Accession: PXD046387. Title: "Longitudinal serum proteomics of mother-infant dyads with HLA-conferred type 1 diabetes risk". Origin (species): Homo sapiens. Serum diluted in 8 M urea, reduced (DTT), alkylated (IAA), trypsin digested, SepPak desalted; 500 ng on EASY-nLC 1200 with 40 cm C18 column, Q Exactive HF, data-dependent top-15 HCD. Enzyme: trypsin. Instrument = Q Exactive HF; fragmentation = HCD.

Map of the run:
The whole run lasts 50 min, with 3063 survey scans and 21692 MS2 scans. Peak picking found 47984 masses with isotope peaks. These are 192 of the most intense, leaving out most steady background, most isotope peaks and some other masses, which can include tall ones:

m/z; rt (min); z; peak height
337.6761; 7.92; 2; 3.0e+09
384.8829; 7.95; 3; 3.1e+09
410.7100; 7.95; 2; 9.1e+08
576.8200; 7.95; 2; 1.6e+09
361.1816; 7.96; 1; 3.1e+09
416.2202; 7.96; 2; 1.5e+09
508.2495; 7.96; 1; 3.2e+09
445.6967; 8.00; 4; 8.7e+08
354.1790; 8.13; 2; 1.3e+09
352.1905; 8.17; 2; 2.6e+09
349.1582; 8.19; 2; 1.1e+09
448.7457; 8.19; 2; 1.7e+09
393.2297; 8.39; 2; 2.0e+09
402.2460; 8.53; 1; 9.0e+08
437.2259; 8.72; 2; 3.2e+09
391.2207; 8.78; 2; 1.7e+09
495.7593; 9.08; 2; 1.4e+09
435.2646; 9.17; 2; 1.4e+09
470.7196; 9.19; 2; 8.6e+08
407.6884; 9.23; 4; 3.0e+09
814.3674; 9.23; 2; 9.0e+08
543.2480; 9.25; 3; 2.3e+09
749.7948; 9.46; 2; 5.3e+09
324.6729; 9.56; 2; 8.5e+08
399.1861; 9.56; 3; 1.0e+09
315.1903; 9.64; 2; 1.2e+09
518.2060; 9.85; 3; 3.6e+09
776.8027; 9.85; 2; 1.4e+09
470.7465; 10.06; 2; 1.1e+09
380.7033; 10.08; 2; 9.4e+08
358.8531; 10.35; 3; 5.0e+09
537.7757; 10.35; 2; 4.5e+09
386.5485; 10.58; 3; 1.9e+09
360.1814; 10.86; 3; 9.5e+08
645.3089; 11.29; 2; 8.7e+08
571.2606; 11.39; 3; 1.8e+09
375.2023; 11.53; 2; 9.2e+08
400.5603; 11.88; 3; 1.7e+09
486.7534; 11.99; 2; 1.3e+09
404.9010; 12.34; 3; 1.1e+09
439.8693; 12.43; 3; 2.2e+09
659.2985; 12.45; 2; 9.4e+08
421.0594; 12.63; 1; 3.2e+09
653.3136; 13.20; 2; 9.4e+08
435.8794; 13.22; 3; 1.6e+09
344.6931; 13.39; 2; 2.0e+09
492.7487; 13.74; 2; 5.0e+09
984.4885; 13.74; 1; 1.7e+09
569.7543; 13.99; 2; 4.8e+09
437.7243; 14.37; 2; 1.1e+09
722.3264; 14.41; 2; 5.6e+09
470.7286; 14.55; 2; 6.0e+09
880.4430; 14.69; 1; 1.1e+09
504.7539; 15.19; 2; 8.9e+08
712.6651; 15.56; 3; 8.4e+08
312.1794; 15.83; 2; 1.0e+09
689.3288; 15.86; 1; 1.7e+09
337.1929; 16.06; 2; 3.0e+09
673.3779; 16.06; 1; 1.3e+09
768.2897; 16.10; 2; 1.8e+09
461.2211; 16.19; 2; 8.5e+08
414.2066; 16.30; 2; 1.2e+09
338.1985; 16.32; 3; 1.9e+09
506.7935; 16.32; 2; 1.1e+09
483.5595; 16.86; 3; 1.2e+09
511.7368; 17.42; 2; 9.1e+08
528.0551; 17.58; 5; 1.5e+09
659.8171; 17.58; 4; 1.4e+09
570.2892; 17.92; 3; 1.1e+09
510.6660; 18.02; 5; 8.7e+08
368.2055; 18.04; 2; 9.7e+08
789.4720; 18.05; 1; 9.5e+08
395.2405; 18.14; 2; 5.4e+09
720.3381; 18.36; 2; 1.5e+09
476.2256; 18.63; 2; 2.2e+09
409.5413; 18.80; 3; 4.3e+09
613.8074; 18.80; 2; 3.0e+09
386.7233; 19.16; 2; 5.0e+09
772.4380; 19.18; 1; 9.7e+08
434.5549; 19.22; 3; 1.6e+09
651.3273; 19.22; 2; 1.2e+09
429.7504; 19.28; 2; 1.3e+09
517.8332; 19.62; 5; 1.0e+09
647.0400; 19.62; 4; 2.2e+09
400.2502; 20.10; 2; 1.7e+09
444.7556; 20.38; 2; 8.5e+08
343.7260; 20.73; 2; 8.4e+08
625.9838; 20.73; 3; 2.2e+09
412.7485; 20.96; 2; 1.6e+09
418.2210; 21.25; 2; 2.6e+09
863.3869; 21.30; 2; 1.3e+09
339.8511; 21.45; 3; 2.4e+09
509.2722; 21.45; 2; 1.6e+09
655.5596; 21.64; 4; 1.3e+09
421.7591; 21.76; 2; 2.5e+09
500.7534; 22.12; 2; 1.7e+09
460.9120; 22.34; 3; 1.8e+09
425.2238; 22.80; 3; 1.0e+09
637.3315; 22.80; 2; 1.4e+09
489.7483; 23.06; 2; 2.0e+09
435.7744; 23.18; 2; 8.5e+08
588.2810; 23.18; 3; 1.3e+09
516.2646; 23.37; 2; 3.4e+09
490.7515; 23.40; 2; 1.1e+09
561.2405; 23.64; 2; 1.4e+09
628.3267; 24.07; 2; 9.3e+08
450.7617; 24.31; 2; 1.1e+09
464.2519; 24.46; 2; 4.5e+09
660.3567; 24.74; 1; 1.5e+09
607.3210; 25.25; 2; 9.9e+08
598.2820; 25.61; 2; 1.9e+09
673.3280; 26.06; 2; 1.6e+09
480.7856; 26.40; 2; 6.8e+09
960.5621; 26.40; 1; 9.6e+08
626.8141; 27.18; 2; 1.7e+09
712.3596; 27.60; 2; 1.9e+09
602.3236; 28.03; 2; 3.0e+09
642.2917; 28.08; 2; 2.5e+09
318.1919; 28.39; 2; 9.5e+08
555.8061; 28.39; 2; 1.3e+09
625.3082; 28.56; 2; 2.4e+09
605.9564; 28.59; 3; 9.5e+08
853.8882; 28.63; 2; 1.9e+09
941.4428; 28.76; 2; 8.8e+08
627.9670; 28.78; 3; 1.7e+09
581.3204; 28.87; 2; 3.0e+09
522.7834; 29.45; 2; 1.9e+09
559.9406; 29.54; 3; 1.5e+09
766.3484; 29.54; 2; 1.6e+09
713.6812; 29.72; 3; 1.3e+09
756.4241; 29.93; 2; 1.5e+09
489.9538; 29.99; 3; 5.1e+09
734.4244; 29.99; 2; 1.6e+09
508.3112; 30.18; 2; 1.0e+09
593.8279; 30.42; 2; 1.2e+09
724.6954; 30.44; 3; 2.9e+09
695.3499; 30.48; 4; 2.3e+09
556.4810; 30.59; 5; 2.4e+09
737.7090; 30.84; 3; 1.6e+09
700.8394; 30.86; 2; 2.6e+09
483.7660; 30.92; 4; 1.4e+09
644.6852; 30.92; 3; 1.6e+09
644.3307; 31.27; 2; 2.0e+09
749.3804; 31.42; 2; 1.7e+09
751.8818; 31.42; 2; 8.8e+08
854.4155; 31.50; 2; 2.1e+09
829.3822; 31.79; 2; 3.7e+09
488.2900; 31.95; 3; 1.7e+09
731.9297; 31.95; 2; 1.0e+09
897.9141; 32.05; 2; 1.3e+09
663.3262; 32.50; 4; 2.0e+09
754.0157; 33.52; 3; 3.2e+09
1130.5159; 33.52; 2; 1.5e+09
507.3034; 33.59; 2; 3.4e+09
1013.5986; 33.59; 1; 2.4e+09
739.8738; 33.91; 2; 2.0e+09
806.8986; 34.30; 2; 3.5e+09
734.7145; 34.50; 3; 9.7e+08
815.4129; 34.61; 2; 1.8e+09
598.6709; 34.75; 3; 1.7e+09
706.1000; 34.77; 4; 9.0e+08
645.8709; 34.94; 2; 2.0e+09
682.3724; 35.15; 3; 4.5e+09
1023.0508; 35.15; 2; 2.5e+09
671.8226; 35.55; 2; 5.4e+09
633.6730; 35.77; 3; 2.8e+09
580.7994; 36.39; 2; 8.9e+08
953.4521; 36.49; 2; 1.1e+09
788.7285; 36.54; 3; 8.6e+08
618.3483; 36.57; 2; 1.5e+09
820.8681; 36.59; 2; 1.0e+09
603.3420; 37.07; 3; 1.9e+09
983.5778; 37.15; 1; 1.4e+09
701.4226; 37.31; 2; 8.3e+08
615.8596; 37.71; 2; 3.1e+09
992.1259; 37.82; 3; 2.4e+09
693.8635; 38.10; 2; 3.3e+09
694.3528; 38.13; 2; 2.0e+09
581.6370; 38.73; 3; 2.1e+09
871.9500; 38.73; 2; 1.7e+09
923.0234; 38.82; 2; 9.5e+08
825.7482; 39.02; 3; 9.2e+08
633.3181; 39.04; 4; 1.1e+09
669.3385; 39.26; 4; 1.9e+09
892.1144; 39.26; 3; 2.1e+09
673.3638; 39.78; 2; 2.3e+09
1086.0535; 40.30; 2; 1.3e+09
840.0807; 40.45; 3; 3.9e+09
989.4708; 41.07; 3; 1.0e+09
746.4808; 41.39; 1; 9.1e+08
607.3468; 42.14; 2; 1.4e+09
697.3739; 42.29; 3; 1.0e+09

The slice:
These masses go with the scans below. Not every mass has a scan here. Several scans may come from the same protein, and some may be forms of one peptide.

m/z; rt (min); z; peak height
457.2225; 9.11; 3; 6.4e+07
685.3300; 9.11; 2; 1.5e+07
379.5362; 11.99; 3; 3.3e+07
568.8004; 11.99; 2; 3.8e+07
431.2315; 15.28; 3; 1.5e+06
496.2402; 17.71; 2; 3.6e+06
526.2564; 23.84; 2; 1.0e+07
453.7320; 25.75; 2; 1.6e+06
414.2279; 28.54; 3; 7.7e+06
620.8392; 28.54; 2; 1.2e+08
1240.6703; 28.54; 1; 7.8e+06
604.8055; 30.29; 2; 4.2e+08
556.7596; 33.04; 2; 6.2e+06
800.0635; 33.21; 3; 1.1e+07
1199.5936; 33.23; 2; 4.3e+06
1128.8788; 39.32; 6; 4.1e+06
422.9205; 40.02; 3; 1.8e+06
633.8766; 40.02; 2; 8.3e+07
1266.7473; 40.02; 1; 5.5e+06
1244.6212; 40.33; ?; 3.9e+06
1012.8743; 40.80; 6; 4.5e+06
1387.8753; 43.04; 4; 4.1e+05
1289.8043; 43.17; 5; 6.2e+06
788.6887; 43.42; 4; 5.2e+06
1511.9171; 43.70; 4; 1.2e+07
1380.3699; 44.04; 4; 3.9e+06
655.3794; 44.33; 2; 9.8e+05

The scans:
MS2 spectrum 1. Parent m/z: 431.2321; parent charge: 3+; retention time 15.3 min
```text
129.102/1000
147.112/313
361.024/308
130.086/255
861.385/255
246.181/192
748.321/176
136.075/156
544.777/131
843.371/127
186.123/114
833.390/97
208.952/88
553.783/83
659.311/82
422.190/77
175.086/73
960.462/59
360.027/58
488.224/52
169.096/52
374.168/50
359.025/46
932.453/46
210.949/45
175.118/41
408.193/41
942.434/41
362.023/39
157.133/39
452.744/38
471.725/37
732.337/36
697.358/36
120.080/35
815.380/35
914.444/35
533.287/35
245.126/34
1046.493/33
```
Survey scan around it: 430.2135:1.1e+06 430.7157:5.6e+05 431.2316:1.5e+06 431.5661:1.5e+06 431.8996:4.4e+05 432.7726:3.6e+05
Interpretation: GKW(ox)ERPFEVK, 0.35; else other, 0.65
Source protein: Alpha-1-antitrypsin (SERPINA1, P01009), if the peptide is right
Ion assignments:
- imm F, 120.080
- y1-H2O, 129.102
- y1-NH3, 130.086
- y1, 147.112
- b2-NH3, 169.096
- b2, 186.123
- y2, 246.181
- PFE internal, 374.168
- y7++, 452.744
- W(ox)ER internal, 488.224
- y8-H2O++, 544.777
- y8++, 553.783
- b8, 1046.493

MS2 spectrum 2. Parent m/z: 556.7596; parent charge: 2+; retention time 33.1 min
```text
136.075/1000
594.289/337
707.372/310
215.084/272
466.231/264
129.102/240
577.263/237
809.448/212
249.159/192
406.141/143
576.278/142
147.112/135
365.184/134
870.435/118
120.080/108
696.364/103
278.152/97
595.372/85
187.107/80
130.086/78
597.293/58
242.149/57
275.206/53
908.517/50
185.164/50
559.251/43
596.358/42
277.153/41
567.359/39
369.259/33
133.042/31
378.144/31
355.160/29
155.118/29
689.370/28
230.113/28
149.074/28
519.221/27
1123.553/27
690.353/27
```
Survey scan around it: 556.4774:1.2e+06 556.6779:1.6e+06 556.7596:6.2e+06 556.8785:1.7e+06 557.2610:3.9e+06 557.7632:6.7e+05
Interpretation: C(pyrocam)VYLQTSMK, 0.75; else other, 0.25
Source protein: Pregnancy zone protein (PZP, P20742), if the peptide is right
Ion assignments:
- y1-H2O, 129.102
- y1-NH3, 130.086
- imm Y, 136.075
- y1, 147.112
- a2, 215.084
- QT internal, 230.113
- LQ internal, 242.149
- YL-CO internal, 249.159
- YL internal, 277.153
- y2, 278.152
- y3, 365.184
- a3, 378.144
- b3, 406.141
- y4, 466.231
- b4, 519.221
- y5-H2O, 576.278
- y5-NH3, 577.263
- y5, 594.289
- y6, 707.372
- y7, 870.435

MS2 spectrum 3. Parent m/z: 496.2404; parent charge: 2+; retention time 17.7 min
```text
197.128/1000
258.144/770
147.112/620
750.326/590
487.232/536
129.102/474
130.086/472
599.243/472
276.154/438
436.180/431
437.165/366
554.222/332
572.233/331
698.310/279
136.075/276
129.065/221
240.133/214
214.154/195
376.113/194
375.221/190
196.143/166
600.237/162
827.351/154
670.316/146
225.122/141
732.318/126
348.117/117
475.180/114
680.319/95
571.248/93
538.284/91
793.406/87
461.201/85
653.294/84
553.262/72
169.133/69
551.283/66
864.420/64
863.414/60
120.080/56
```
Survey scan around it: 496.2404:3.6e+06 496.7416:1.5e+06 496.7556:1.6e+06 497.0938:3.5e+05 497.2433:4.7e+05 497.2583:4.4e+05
Interpretation: QIN(-nh3)DYVEK, 0.75; else other, 0.25
Source protein: Alpha-1-antitrypsin (SERPINA1, P01009), if the peptide is right
Ion assignments:
- y1-H2O, 129.102
- y1-NH3, 130.086
- imm Y, 136.075
- y1, 147.112
- a2, 214.154
- b2-NH3, 225.122
- y2-H2O, 258.144
- y2, 276.154
- y3, 375.221
- N(-nh3)DY internal, 376.113
- b4-H2O, 436.180
- b4-NH3, 437.165
- N(-nh3)DYV internal, 475.180
- p-H2O++, 487.232
- y4, 538.284
- b5-H2O, 599.243
- b6-H2O, 698.310
- y6-H2O, 732.318
- y6, 750.326
- b7-H2O, 827.351
- y7, 863.414
- y7 isotope, 864.420

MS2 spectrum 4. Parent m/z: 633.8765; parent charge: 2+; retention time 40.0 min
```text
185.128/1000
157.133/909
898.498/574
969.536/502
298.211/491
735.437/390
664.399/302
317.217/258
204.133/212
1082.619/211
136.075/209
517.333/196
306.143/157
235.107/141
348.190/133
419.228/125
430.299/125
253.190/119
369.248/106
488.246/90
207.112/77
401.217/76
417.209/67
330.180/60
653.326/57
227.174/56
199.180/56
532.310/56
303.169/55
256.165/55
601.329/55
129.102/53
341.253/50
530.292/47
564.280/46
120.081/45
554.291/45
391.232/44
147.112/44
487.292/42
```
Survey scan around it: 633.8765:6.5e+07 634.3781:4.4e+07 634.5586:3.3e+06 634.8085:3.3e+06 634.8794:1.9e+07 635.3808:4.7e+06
Interpretation: ALLAYAFSLLGK, 0.99
Source protein: Pregnancy zone protein (PZP, P20742)
Ion assignments:
- imm F, 120.081
- y1-H2O, 129.102
- imm Y, 136.075
- y1, 147.112
- a2, 157.133
- b2, 185.128
- LL-CO internal, 199.180
- y2, 204.133
- AY-CO internal, 207.112
- LL internal, 227.174
- AY internal, 235.107
- b3, 298.211
- AYA internal, 306.143
- y3, 317.217
- a4, 341.253
- LAY internal, 348.190
- b4, 369.248
- LAYA internal, 419.228
- y4, 430.299
- y5, 517.333
- b5, 532.310
- y6, 664.399
- y7, 735.437
- y8, 898.498
- y9, 969.536
- y10, 1082.619

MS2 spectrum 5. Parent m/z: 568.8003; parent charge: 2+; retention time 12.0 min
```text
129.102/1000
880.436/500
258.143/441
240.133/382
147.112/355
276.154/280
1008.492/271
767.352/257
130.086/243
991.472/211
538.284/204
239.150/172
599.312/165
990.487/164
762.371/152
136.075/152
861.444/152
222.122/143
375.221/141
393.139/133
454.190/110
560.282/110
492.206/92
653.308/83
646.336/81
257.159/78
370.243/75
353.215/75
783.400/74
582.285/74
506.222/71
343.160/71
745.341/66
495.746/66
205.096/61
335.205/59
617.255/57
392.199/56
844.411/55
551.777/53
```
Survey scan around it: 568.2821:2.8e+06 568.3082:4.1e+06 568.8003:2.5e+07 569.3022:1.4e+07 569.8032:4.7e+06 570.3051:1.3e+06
Interpretation: KQINDYVEK, 0.99
Source protein: Alpha-1-antitrypsin (SERPINA1, P01009)
Ion assignments:
- y1-H2O, 129.102
- y1-NH3, 130.086
- imm Y, 136.075
- y1, 147.112
- b2-H2O, 239.150
- b2-NH3, 240.133
- b2, 257.159
- y2-H2O, 258.143
- y2, 276.154
- IND internal, 343.160
- b3-NH3, 353.215
- b3, 370.243
- y3, 375.221
- NDY internal, 393.139
- NDYV internal, 492.206
- b8++, 495.746
- INDY internal, 506.222
- y4, 538.284
- p-NH3++, 560.282
- b5-NH3, 582.285
- b5, 599.312
- y5, 653.308
- b6-NH3, 745.341
- b6, 762.371
- y6, 767.352
- b7-NH3, 844.411
- b7, 861.444
- y7, 880.436
- b8, 990.487
- y8-NH3, 991.472
- y8, 1008.492

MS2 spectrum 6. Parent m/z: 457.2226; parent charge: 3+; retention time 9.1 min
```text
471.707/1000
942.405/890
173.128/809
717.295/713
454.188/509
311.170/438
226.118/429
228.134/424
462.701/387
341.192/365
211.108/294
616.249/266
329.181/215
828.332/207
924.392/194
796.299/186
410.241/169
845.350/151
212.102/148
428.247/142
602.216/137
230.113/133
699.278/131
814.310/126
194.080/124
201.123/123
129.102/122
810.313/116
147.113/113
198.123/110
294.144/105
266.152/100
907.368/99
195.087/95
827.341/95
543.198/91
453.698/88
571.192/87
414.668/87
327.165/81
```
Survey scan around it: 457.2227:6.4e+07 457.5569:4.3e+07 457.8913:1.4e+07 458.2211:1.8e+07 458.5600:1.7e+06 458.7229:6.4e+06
Interpretation: VQTVPQTC(cam)DGHK, 0.99
Source protein: Pregnancy zone protein (PZP, P20742)
Ion assignments:
- y1-H2O, 129.102
- y1, 147.113
- TV-CO internal, 173.128
- GH internal, 195.087
- PQ-CO internal, 198.123
- TV internal, 201.123
- b2-NH3, 211.108
- QT-H2O internal, 212.102
- PQ internal, 226.118
- b2, 228.134
- QT internal, 230.113
- b3-H2O, 311.170
- PQT internal, 327.165
- b3, 329.181
- y3, 341.192
- b4-H2O, 410.241
- y7-NH3++, 414.668
- b4, 428.247
- y8-H2O++, 462.701
- y8++, 471.707
- y5, 616.249
- y6, 717.295
- y7-H2O, 827.341
- y7-NH3, 828.332
- y7, 845.350
- y8-H2O, 924.392
- y8, 942.405

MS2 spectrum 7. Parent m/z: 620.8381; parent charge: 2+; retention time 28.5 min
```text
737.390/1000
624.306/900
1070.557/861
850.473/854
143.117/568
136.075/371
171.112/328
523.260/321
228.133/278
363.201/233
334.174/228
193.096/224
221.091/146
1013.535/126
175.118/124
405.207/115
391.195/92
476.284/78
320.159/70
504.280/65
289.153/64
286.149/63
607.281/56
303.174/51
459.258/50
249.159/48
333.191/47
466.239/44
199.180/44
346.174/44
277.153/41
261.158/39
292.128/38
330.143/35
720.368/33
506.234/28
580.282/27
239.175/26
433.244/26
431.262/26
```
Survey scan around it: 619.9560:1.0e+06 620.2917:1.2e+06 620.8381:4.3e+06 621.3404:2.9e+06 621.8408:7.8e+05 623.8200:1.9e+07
Interpretation: AVGYLITGYQR, 0.99
Source protein: Pregnancy zone protein (PZP, P20742)
Ion assignments:
- imm Y, 136.075
- a2, 143.117
- b2, 171.112
- y1, 175.118
- GY-CO internal, 193.096
- GY internal, 221.091
- b3, 228.133
- YL-CO internal, 249.159
- YL internal, 277.153
- y2-NH3, 286.149
- YQ internal, 292.128
- y2, 303.174
- VGY internal, 320.159
- GYL internal, 334.174
- a4, 363.201
- b4, 391.195
- VGYL internal, 433.244
- y3, 466.239
- a5, 476.284
- b5, 504.280
- y4-NH3, 506.234
- y4, 523.260
- y5-NH3, 607.281
- y5, 624.306
- y6-NH3, 720.368
- y6, 737.390
- y7, 850.473
- y8, 1013.535
- y9, 1070.557

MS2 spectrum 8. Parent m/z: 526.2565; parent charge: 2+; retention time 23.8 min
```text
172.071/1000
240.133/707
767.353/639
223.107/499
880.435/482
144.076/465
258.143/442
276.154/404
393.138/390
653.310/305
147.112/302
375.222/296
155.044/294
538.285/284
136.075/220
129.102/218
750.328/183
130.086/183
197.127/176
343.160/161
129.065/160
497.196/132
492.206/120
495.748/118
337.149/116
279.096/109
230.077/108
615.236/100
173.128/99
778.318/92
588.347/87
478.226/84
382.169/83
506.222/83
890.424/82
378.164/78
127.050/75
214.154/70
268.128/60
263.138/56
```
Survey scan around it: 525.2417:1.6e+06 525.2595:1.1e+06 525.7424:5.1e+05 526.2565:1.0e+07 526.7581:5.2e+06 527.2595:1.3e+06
Against scan 5, this peptide measures about 85.09 Da lighter. The peaks in common include scan 5's y1, y2, y3, y4, y5, y6 and y7. Shifted by that mass: that scan's b2 to 172.071 (b1 here).
Interpretation: (carb)-QINDYVEK, 0.65; else other, 0.35
Source protein: Alpha-1-antitrypsin (SERPINA1, P01009), if the peptide is right
Ion assignments:
- y1-H2O, 129.102
- y1-NH3, 130.086
- imm Y, 136.075
- a1, 144.076
- y1, 147.112
- b1, 172.071
- ND internal, 230.077
- y2-H2O, 258.143
- YV internal, 263.138
- b2-NH3, 268.128
- y2, 276.154
- DY internal, 279.096
- IND internal, 343.160
- y3, 375.222
- DYV internal, 378.164
- b3-NH3, 382.169
- NDY internal, 393.138
- NDYV internal, 492.206
- b4-NH3, 497.196
- INDY internal, 506.222
- y4, 538.285
- y5, 653.310
- y6-NH3, 750.328
- y6, 767.353
- y7, 880.435

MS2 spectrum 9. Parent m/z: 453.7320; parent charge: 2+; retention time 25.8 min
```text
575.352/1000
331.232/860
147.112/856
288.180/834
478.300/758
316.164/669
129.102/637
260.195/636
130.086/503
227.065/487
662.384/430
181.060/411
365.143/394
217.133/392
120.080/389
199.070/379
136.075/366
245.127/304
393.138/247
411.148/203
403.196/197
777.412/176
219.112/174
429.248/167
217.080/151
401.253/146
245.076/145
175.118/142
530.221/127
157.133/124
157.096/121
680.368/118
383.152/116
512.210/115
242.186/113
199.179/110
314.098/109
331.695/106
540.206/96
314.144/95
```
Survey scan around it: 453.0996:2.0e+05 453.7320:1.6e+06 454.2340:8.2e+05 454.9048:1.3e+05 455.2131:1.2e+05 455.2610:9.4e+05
Interpretation: EDSPFALK, 0.99
Source protein: Pregnancy zone protein (PZP, P20742)
Ion assignments:
- imm F, 120.080
- y1-H2O, 129.102
- y1-NH3, 130.086
- y1, 147.112
- a2, 217.080
- PF-CO internal, 217.133
- FA internal, 219.112
- b2-H2O, 227.065
- y2-H2O, 242.186
- b2, 245.076
- PF internal, 245.127
- y2, 260.195
- y5++, 288.180
- b3-H2O, 314.098
- PFA internal, 316.164
- y3, 331.232
- y6++, 331.695
- SPFA internal, 403.196
- b4-H2O, 411.148
- PFAL internal, 429.248
- y4, 478.300
- y5, 575.352
- y6, 662.384
- y7, 777.412

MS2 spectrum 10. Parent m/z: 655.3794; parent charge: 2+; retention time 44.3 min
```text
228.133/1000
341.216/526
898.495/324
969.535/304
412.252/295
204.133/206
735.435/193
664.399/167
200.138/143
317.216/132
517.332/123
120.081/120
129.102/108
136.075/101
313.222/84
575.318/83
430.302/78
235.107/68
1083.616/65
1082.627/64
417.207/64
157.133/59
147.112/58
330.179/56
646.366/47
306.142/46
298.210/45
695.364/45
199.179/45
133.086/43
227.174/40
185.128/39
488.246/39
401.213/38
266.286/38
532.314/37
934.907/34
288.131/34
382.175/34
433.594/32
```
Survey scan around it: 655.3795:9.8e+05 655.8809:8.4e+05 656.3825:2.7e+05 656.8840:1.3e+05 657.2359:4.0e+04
Compared with scan 4, the neutral mass is about 43.01 Da heavier. Shared peaks include scan 4's y3, y4, y5, y6, y7, y8, y9 and y10. Shifted by that mass: scan 4's b2 to 228.133, b3 to 341.216, b4 to 412.252, b5 to 575.318.
Interpretation: (carb)-ALLAYAFSLLGK, 0.90
Source protein: Pregnancy zone protein (PZP, P20742)
Ion assignments:
- imm F, 120.081
- y1-H2O, 129.102
- imm Y, 136.075
- y1, 147.112
- LA-CO internal, 157.133
- LA internal, 185.128
- LL-CO internal, 199.179
- a2, 200.138
- y2, 204.133
- LL internal, 227.174
- b2, 228.133
- AY internal, 235.107
- LLA internal, 298.210
- AYA internal, 306.142
- a3, 313.222
- y3, 317.216
- b3, 341.216
- YAF internal, 382.175
- b4, 412.252
- y4, 430.302
- y5, 517.332
- b5, 575.318
- p-H2O++, 646.366
- y6, 664.399
- y7, 735.435
- y8, 898.495
- y9, 969.535
- y10, 1082.627

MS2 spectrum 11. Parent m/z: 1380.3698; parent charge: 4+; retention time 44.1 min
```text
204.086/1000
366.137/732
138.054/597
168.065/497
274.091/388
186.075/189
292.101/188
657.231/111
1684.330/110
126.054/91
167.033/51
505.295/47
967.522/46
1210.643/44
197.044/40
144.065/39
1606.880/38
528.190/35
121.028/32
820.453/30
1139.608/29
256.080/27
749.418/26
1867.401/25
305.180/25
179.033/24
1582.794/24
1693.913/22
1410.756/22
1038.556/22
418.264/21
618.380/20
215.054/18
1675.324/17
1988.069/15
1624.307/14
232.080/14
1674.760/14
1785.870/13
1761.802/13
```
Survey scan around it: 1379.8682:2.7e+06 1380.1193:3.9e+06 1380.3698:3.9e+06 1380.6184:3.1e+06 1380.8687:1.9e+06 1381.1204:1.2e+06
Interpretation: unknown

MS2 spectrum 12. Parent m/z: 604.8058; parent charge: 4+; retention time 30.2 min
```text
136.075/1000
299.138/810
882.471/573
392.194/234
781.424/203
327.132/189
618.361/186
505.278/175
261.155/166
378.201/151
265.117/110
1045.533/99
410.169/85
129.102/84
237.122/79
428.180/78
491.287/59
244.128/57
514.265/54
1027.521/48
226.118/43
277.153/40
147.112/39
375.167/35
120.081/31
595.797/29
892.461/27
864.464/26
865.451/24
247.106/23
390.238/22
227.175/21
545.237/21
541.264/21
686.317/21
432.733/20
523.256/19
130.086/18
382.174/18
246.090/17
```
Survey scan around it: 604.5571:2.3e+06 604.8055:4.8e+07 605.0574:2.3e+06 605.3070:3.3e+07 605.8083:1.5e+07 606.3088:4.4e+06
Interpretation: no confident match

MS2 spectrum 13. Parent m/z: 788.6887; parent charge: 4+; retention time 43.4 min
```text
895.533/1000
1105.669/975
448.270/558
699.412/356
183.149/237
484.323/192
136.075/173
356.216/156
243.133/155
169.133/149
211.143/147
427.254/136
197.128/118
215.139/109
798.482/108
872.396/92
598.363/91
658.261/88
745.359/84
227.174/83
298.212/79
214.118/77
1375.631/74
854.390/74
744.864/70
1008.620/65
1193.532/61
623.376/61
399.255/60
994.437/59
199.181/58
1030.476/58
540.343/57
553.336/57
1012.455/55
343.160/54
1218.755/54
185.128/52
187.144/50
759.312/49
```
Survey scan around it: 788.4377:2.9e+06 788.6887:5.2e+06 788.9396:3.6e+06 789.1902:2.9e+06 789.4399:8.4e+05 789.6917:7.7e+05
Interpretation: GGVEDEATLSAYVTIALLEIPLPVTNPIVR at M+1, 0.99
Source protein: Pregnancy zone protein (PZP, P20742)
Ion assignments:
- imm Y, 136.075
- PV-CO internal, 169.133
- IP-CO internal, 183.149
- IA internal, 185.128
- TL-CO internal, 187.144
- PV internal, 197.128
- LL-CO internal, 199.181
- IP internal, 211.143
- b3, 214.118
- TL internal, 215.139
- LL internal, 227.174
- LE internal, 243.133
- IAL internal, 298.212
- b4, 343.160
- LLE internal, 356.216
- TIAL internal, 399.255
- ALLE internal, 427.254
- y8++, 448.270
- y4, 484.323
- y10++, 553.336
- y5, 598.363
- b7, 658.261
- y6, 699.412
- b8, 759.312
- y7, 798.482
- b9-H2O, 854.390
- b9, 872.396
- y8, 895.533
- y9, 1008.620
- b11-H2O, 1012.455
- y10, 1105.669
- b12, 1193.532
- y11, 1218.755
- b14-H2O, 1375.631

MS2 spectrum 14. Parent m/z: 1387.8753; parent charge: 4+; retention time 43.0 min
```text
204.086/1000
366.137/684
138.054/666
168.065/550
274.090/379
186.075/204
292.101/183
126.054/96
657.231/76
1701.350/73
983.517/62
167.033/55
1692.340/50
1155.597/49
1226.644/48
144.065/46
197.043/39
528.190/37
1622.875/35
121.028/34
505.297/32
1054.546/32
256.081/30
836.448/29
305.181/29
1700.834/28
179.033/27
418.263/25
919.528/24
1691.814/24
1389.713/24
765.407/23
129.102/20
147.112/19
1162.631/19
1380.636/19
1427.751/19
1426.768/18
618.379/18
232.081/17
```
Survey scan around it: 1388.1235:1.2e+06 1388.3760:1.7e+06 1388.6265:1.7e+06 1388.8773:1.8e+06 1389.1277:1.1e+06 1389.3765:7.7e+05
Interpretation: unidentified

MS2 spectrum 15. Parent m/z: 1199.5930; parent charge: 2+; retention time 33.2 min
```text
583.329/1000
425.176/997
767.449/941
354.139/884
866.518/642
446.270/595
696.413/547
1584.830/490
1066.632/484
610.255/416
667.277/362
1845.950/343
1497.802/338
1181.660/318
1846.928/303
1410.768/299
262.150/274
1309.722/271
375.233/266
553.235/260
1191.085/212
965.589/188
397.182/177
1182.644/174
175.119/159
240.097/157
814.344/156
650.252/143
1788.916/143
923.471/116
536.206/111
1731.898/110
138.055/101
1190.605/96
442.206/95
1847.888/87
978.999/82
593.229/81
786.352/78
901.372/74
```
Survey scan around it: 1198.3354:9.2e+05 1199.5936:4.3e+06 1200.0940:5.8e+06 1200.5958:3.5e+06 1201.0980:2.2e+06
Interpretation: (pyro)-QQNAQGGFSSTQDTVVALHALSR, 0.99
Source protein: Pregnancy zone protein (PZP, P20742)
Ion assignments:
- y1, 175.119
- b2, 240.097
- y2, 262.150
- b3, 354.139
- y3, 375.233
- a4, 397.182
- b4, 425.176
- QNAQ internal, 442.206
- y4, 446.270
- b5-NH3, 536.206
- b5, 553.235
- y5, 583.329
- b6-NH3, 593.229
- b6, 610.255
- b7-NH3, 650.252
- b7, 667.277
- y6, 696.413
- y7, 767.449
- a8, 786.352
- b8, 814.344
- y8, 866.518
- b9, 901.372
- y18++, 923.471
- y9, 965.589
- y10, 1066.632
- y11, 1181.660
- y12, 1309.722
- y13, 1410.768
- y14, 1497.802
- y15, 1584.830
- y16, 1731.898
- y17, 1788.916
- y18, 1845.950

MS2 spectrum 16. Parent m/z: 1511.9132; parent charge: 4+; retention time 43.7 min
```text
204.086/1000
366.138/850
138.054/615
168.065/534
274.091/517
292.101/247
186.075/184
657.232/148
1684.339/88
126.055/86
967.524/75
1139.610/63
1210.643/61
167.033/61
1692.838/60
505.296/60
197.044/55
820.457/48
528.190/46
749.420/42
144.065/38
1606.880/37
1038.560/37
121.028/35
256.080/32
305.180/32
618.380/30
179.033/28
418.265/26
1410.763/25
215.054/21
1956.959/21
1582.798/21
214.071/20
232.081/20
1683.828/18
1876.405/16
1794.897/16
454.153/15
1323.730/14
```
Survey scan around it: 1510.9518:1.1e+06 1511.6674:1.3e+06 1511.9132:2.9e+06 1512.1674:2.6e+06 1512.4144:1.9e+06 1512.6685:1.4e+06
Interpretation: unidentified

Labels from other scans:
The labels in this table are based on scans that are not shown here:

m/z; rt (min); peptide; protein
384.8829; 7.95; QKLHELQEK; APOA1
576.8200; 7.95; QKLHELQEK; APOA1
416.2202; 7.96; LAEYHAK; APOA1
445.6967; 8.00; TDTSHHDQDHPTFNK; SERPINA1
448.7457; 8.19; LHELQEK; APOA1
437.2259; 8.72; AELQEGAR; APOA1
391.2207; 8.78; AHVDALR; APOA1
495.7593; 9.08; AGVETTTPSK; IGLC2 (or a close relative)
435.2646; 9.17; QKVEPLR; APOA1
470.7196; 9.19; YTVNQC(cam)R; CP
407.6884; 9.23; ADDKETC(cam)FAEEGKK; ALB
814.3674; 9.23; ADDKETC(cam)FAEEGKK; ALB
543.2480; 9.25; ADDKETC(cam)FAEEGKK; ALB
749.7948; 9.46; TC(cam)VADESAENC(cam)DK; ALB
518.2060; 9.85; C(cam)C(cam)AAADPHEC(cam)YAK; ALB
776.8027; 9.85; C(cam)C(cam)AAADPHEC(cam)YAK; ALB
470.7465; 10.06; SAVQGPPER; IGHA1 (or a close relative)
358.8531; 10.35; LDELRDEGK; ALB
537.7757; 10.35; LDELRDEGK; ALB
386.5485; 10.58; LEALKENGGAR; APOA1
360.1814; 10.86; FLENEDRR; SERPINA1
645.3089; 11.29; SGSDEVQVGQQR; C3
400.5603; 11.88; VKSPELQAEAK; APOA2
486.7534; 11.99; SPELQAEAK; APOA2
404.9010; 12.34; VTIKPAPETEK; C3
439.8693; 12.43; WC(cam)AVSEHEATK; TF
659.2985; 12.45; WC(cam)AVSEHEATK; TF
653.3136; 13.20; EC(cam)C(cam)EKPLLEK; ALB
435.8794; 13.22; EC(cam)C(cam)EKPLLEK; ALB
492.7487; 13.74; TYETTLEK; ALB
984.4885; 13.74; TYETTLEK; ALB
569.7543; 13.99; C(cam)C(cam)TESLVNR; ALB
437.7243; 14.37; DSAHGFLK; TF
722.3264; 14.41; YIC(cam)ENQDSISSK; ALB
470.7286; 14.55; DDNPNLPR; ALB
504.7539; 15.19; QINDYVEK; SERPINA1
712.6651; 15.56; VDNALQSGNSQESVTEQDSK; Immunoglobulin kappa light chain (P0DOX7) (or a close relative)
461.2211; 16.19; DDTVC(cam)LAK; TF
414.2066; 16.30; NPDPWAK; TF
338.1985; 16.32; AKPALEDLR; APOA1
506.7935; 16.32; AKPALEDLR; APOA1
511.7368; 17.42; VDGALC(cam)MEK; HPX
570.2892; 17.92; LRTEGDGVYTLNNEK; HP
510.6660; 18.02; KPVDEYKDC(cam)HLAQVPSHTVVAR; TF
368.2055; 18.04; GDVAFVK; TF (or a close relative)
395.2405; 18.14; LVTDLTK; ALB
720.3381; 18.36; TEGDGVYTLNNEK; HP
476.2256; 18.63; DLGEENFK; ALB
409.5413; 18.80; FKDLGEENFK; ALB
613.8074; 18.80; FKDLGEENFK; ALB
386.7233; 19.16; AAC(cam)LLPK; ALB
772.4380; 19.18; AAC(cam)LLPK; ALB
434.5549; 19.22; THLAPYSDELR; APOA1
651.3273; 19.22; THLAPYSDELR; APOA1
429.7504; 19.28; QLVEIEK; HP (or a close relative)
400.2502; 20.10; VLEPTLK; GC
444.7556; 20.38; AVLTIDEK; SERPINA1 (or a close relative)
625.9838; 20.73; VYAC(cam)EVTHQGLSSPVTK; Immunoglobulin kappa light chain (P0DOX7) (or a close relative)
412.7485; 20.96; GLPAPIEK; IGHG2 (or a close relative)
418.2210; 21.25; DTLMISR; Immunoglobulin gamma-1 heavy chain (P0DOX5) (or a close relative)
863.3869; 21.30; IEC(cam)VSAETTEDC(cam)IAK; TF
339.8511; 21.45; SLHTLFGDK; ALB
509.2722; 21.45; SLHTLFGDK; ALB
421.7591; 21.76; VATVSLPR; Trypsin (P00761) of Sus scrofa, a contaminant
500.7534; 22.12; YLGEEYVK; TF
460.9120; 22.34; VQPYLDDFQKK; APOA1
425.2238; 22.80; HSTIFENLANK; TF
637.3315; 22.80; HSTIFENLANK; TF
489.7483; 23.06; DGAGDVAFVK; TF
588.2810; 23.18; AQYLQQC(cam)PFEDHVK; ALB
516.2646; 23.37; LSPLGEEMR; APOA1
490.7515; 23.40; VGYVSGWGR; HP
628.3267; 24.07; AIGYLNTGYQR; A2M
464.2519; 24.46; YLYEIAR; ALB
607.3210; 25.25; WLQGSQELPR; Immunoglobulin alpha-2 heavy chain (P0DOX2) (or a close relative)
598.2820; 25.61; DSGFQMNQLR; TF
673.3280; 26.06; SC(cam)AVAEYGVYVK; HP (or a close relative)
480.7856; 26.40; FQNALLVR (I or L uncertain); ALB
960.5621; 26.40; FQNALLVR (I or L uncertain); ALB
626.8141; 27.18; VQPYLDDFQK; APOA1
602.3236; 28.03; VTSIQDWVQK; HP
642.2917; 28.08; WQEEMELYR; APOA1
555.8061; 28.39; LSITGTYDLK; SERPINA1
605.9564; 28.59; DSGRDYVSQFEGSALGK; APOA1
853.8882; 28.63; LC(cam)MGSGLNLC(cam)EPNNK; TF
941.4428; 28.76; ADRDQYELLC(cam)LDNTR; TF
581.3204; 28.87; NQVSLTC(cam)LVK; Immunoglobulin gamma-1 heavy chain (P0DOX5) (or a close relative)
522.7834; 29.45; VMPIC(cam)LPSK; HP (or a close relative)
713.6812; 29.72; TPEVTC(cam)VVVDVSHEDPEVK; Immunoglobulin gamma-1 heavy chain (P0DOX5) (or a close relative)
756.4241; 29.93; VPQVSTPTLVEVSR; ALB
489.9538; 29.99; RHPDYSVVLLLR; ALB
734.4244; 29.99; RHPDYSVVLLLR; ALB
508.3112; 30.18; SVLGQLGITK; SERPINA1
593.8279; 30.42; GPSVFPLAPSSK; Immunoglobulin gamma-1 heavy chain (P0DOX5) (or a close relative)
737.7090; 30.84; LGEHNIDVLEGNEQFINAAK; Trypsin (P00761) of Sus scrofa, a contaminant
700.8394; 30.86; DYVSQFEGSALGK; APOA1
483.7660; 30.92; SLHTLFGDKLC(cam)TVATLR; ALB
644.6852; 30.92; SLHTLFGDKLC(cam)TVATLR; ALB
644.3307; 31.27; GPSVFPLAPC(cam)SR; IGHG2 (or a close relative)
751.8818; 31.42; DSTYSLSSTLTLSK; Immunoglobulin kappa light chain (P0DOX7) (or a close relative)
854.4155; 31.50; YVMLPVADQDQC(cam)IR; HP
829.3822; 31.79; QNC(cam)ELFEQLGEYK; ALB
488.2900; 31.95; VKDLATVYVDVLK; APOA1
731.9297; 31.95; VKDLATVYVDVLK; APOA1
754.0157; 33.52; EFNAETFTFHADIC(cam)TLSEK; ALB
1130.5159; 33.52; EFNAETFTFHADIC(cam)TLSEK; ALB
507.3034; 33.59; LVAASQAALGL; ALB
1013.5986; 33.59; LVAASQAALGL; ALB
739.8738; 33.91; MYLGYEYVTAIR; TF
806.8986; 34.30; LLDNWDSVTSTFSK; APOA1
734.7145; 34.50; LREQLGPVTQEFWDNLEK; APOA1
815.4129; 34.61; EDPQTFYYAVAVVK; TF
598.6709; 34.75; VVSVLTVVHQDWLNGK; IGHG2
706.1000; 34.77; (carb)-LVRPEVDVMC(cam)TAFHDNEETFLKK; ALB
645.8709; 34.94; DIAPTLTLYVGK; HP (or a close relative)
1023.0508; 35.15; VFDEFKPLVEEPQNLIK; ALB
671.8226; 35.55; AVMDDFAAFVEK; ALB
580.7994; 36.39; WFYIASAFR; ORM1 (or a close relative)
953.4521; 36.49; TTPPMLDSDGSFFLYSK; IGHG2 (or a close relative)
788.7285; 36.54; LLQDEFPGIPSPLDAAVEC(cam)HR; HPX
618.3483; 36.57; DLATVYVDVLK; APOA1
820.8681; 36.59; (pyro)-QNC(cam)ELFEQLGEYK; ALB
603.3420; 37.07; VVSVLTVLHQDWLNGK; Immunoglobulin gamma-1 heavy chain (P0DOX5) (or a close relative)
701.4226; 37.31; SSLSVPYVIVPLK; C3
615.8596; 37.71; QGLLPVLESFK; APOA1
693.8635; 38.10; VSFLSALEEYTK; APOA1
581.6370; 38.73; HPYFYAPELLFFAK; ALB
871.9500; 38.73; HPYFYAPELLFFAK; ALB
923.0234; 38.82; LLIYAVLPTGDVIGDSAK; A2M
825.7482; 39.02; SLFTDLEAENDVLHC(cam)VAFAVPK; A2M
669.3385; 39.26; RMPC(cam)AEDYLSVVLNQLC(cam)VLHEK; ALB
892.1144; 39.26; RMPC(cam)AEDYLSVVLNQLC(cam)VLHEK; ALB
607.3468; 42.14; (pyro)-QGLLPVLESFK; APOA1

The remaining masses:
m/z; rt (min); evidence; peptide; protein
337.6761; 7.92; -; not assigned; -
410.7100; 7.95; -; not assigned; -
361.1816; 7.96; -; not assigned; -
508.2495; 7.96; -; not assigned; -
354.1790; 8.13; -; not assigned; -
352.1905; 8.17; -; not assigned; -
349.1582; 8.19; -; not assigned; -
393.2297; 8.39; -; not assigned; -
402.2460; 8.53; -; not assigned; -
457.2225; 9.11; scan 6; VQTVPQTC(cam)DGHK; PZP
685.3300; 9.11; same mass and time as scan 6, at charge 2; VQTVPQTC(cam)DGHK; PZP
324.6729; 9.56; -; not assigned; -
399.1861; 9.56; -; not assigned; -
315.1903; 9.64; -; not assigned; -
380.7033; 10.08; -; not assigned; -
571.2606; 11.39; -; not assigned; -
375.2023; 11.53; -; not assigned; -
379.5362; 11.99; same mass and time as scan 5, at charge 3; KQINDYVEK; SERPINA1
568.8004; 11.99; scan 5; KQINDYVEK; SERPINA1
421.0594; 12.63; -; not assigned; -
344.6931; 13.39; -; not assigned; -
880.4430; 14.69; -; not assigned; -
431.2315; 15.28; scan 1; GKW(ox)ERPFEVK (only a guess); SERPINA1, if the peptide is right
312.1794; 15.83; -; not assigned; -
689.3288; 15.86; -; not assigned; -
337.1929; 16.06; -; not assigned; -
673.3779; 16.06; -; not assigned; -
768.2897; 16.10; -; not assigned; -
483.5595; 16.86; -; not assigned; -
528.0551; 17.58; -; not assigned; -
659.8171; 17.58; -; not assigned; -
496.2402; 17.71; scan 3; QIN(-nh3)DYVEK (uncertain); SERPINA1, if the peptide is right
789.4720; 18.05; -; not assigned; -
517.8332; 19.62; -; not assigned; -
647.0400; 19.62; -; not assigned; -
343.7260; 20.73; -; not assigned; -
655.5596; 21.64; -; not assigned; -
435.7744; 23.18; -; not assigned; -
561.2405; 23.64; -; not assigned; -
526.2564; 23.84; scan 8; (carb)-QINDYVEK (uncertain); SERPINA1, if the peptide is right
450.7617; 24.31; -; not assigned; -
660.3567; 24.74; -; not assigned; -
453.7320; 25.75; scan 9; EDSPFALK; PZP
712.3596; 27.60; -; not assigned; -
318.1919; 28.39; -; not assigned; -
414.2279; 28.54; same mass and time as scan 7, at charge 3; AVGYLITGYQR; PZP
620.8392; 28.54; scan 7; AVGYLITGYQR; PZP
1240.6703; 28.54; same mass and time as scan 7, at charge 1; AVGYLITGYQR; PZP
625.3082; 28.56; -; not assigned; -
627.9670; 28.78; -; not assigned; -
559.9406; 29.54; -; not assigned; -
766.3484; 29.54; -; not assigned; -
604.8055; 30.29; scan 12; not assigned; -
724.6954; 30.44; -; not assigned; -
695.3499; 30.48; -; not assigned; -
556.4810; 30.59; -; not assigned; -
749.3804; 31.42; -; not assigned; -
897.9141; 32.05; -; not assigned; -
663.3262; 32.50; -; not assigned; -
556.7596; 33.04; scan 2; C(pyrocam)VYLQTSMK (uncertain); PZP, if the peptide is right
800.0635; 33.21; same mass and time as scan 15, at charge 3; (pyro)-QQNAQGGFSSTQDTVVALHALSR; PZP
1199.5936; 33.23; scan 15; (pyro)-QQNAQGGFSSTQDTVVALHALSR; PZP
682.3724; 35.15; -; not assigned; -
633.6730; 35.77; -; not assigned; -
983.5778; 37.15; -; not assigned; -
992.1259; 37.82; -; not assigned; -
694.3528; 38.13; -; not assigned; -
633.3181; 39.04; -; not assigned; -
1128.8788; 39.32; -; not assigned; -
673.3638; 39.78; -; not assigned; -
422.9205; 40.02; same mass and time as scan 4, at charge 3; ALLAYAFSLLGK; PZP
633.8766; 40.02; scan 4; ALLAYAFSLLGK; PZP
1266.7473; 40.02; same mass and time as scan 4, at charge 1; ALLAYAFSLLGK; PZP
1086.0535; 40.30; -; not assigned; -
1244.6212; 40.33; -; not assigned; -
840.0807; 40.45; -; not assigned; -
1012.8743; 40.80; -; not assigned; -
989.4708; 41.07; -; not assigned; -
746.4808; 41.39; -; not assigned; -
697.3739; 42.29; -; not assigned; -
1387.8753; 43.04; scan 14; not assigned; -
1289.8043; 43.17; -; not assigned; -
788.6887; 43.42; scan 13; GGVEDEATLSAYVTIALLEIPLPVTNPIVR at M+1; PZP
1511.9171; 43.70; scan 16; not assigned; -
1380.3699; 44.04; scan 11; not assigned; -
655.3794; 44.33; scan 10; (carb)-ALLAYAFSLLGK; PZP

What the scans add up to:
- Scans 4, 6, 7, 9, 10, 13 and 15: 6 peptides of Pregnancy zone protein (PZP, P20742). These scans cover residues 1010-1020, 1099-1128, 1154-1165, 1247-1269 and 1343-1362 of its 1482 residues. Scan 2 may belong here too.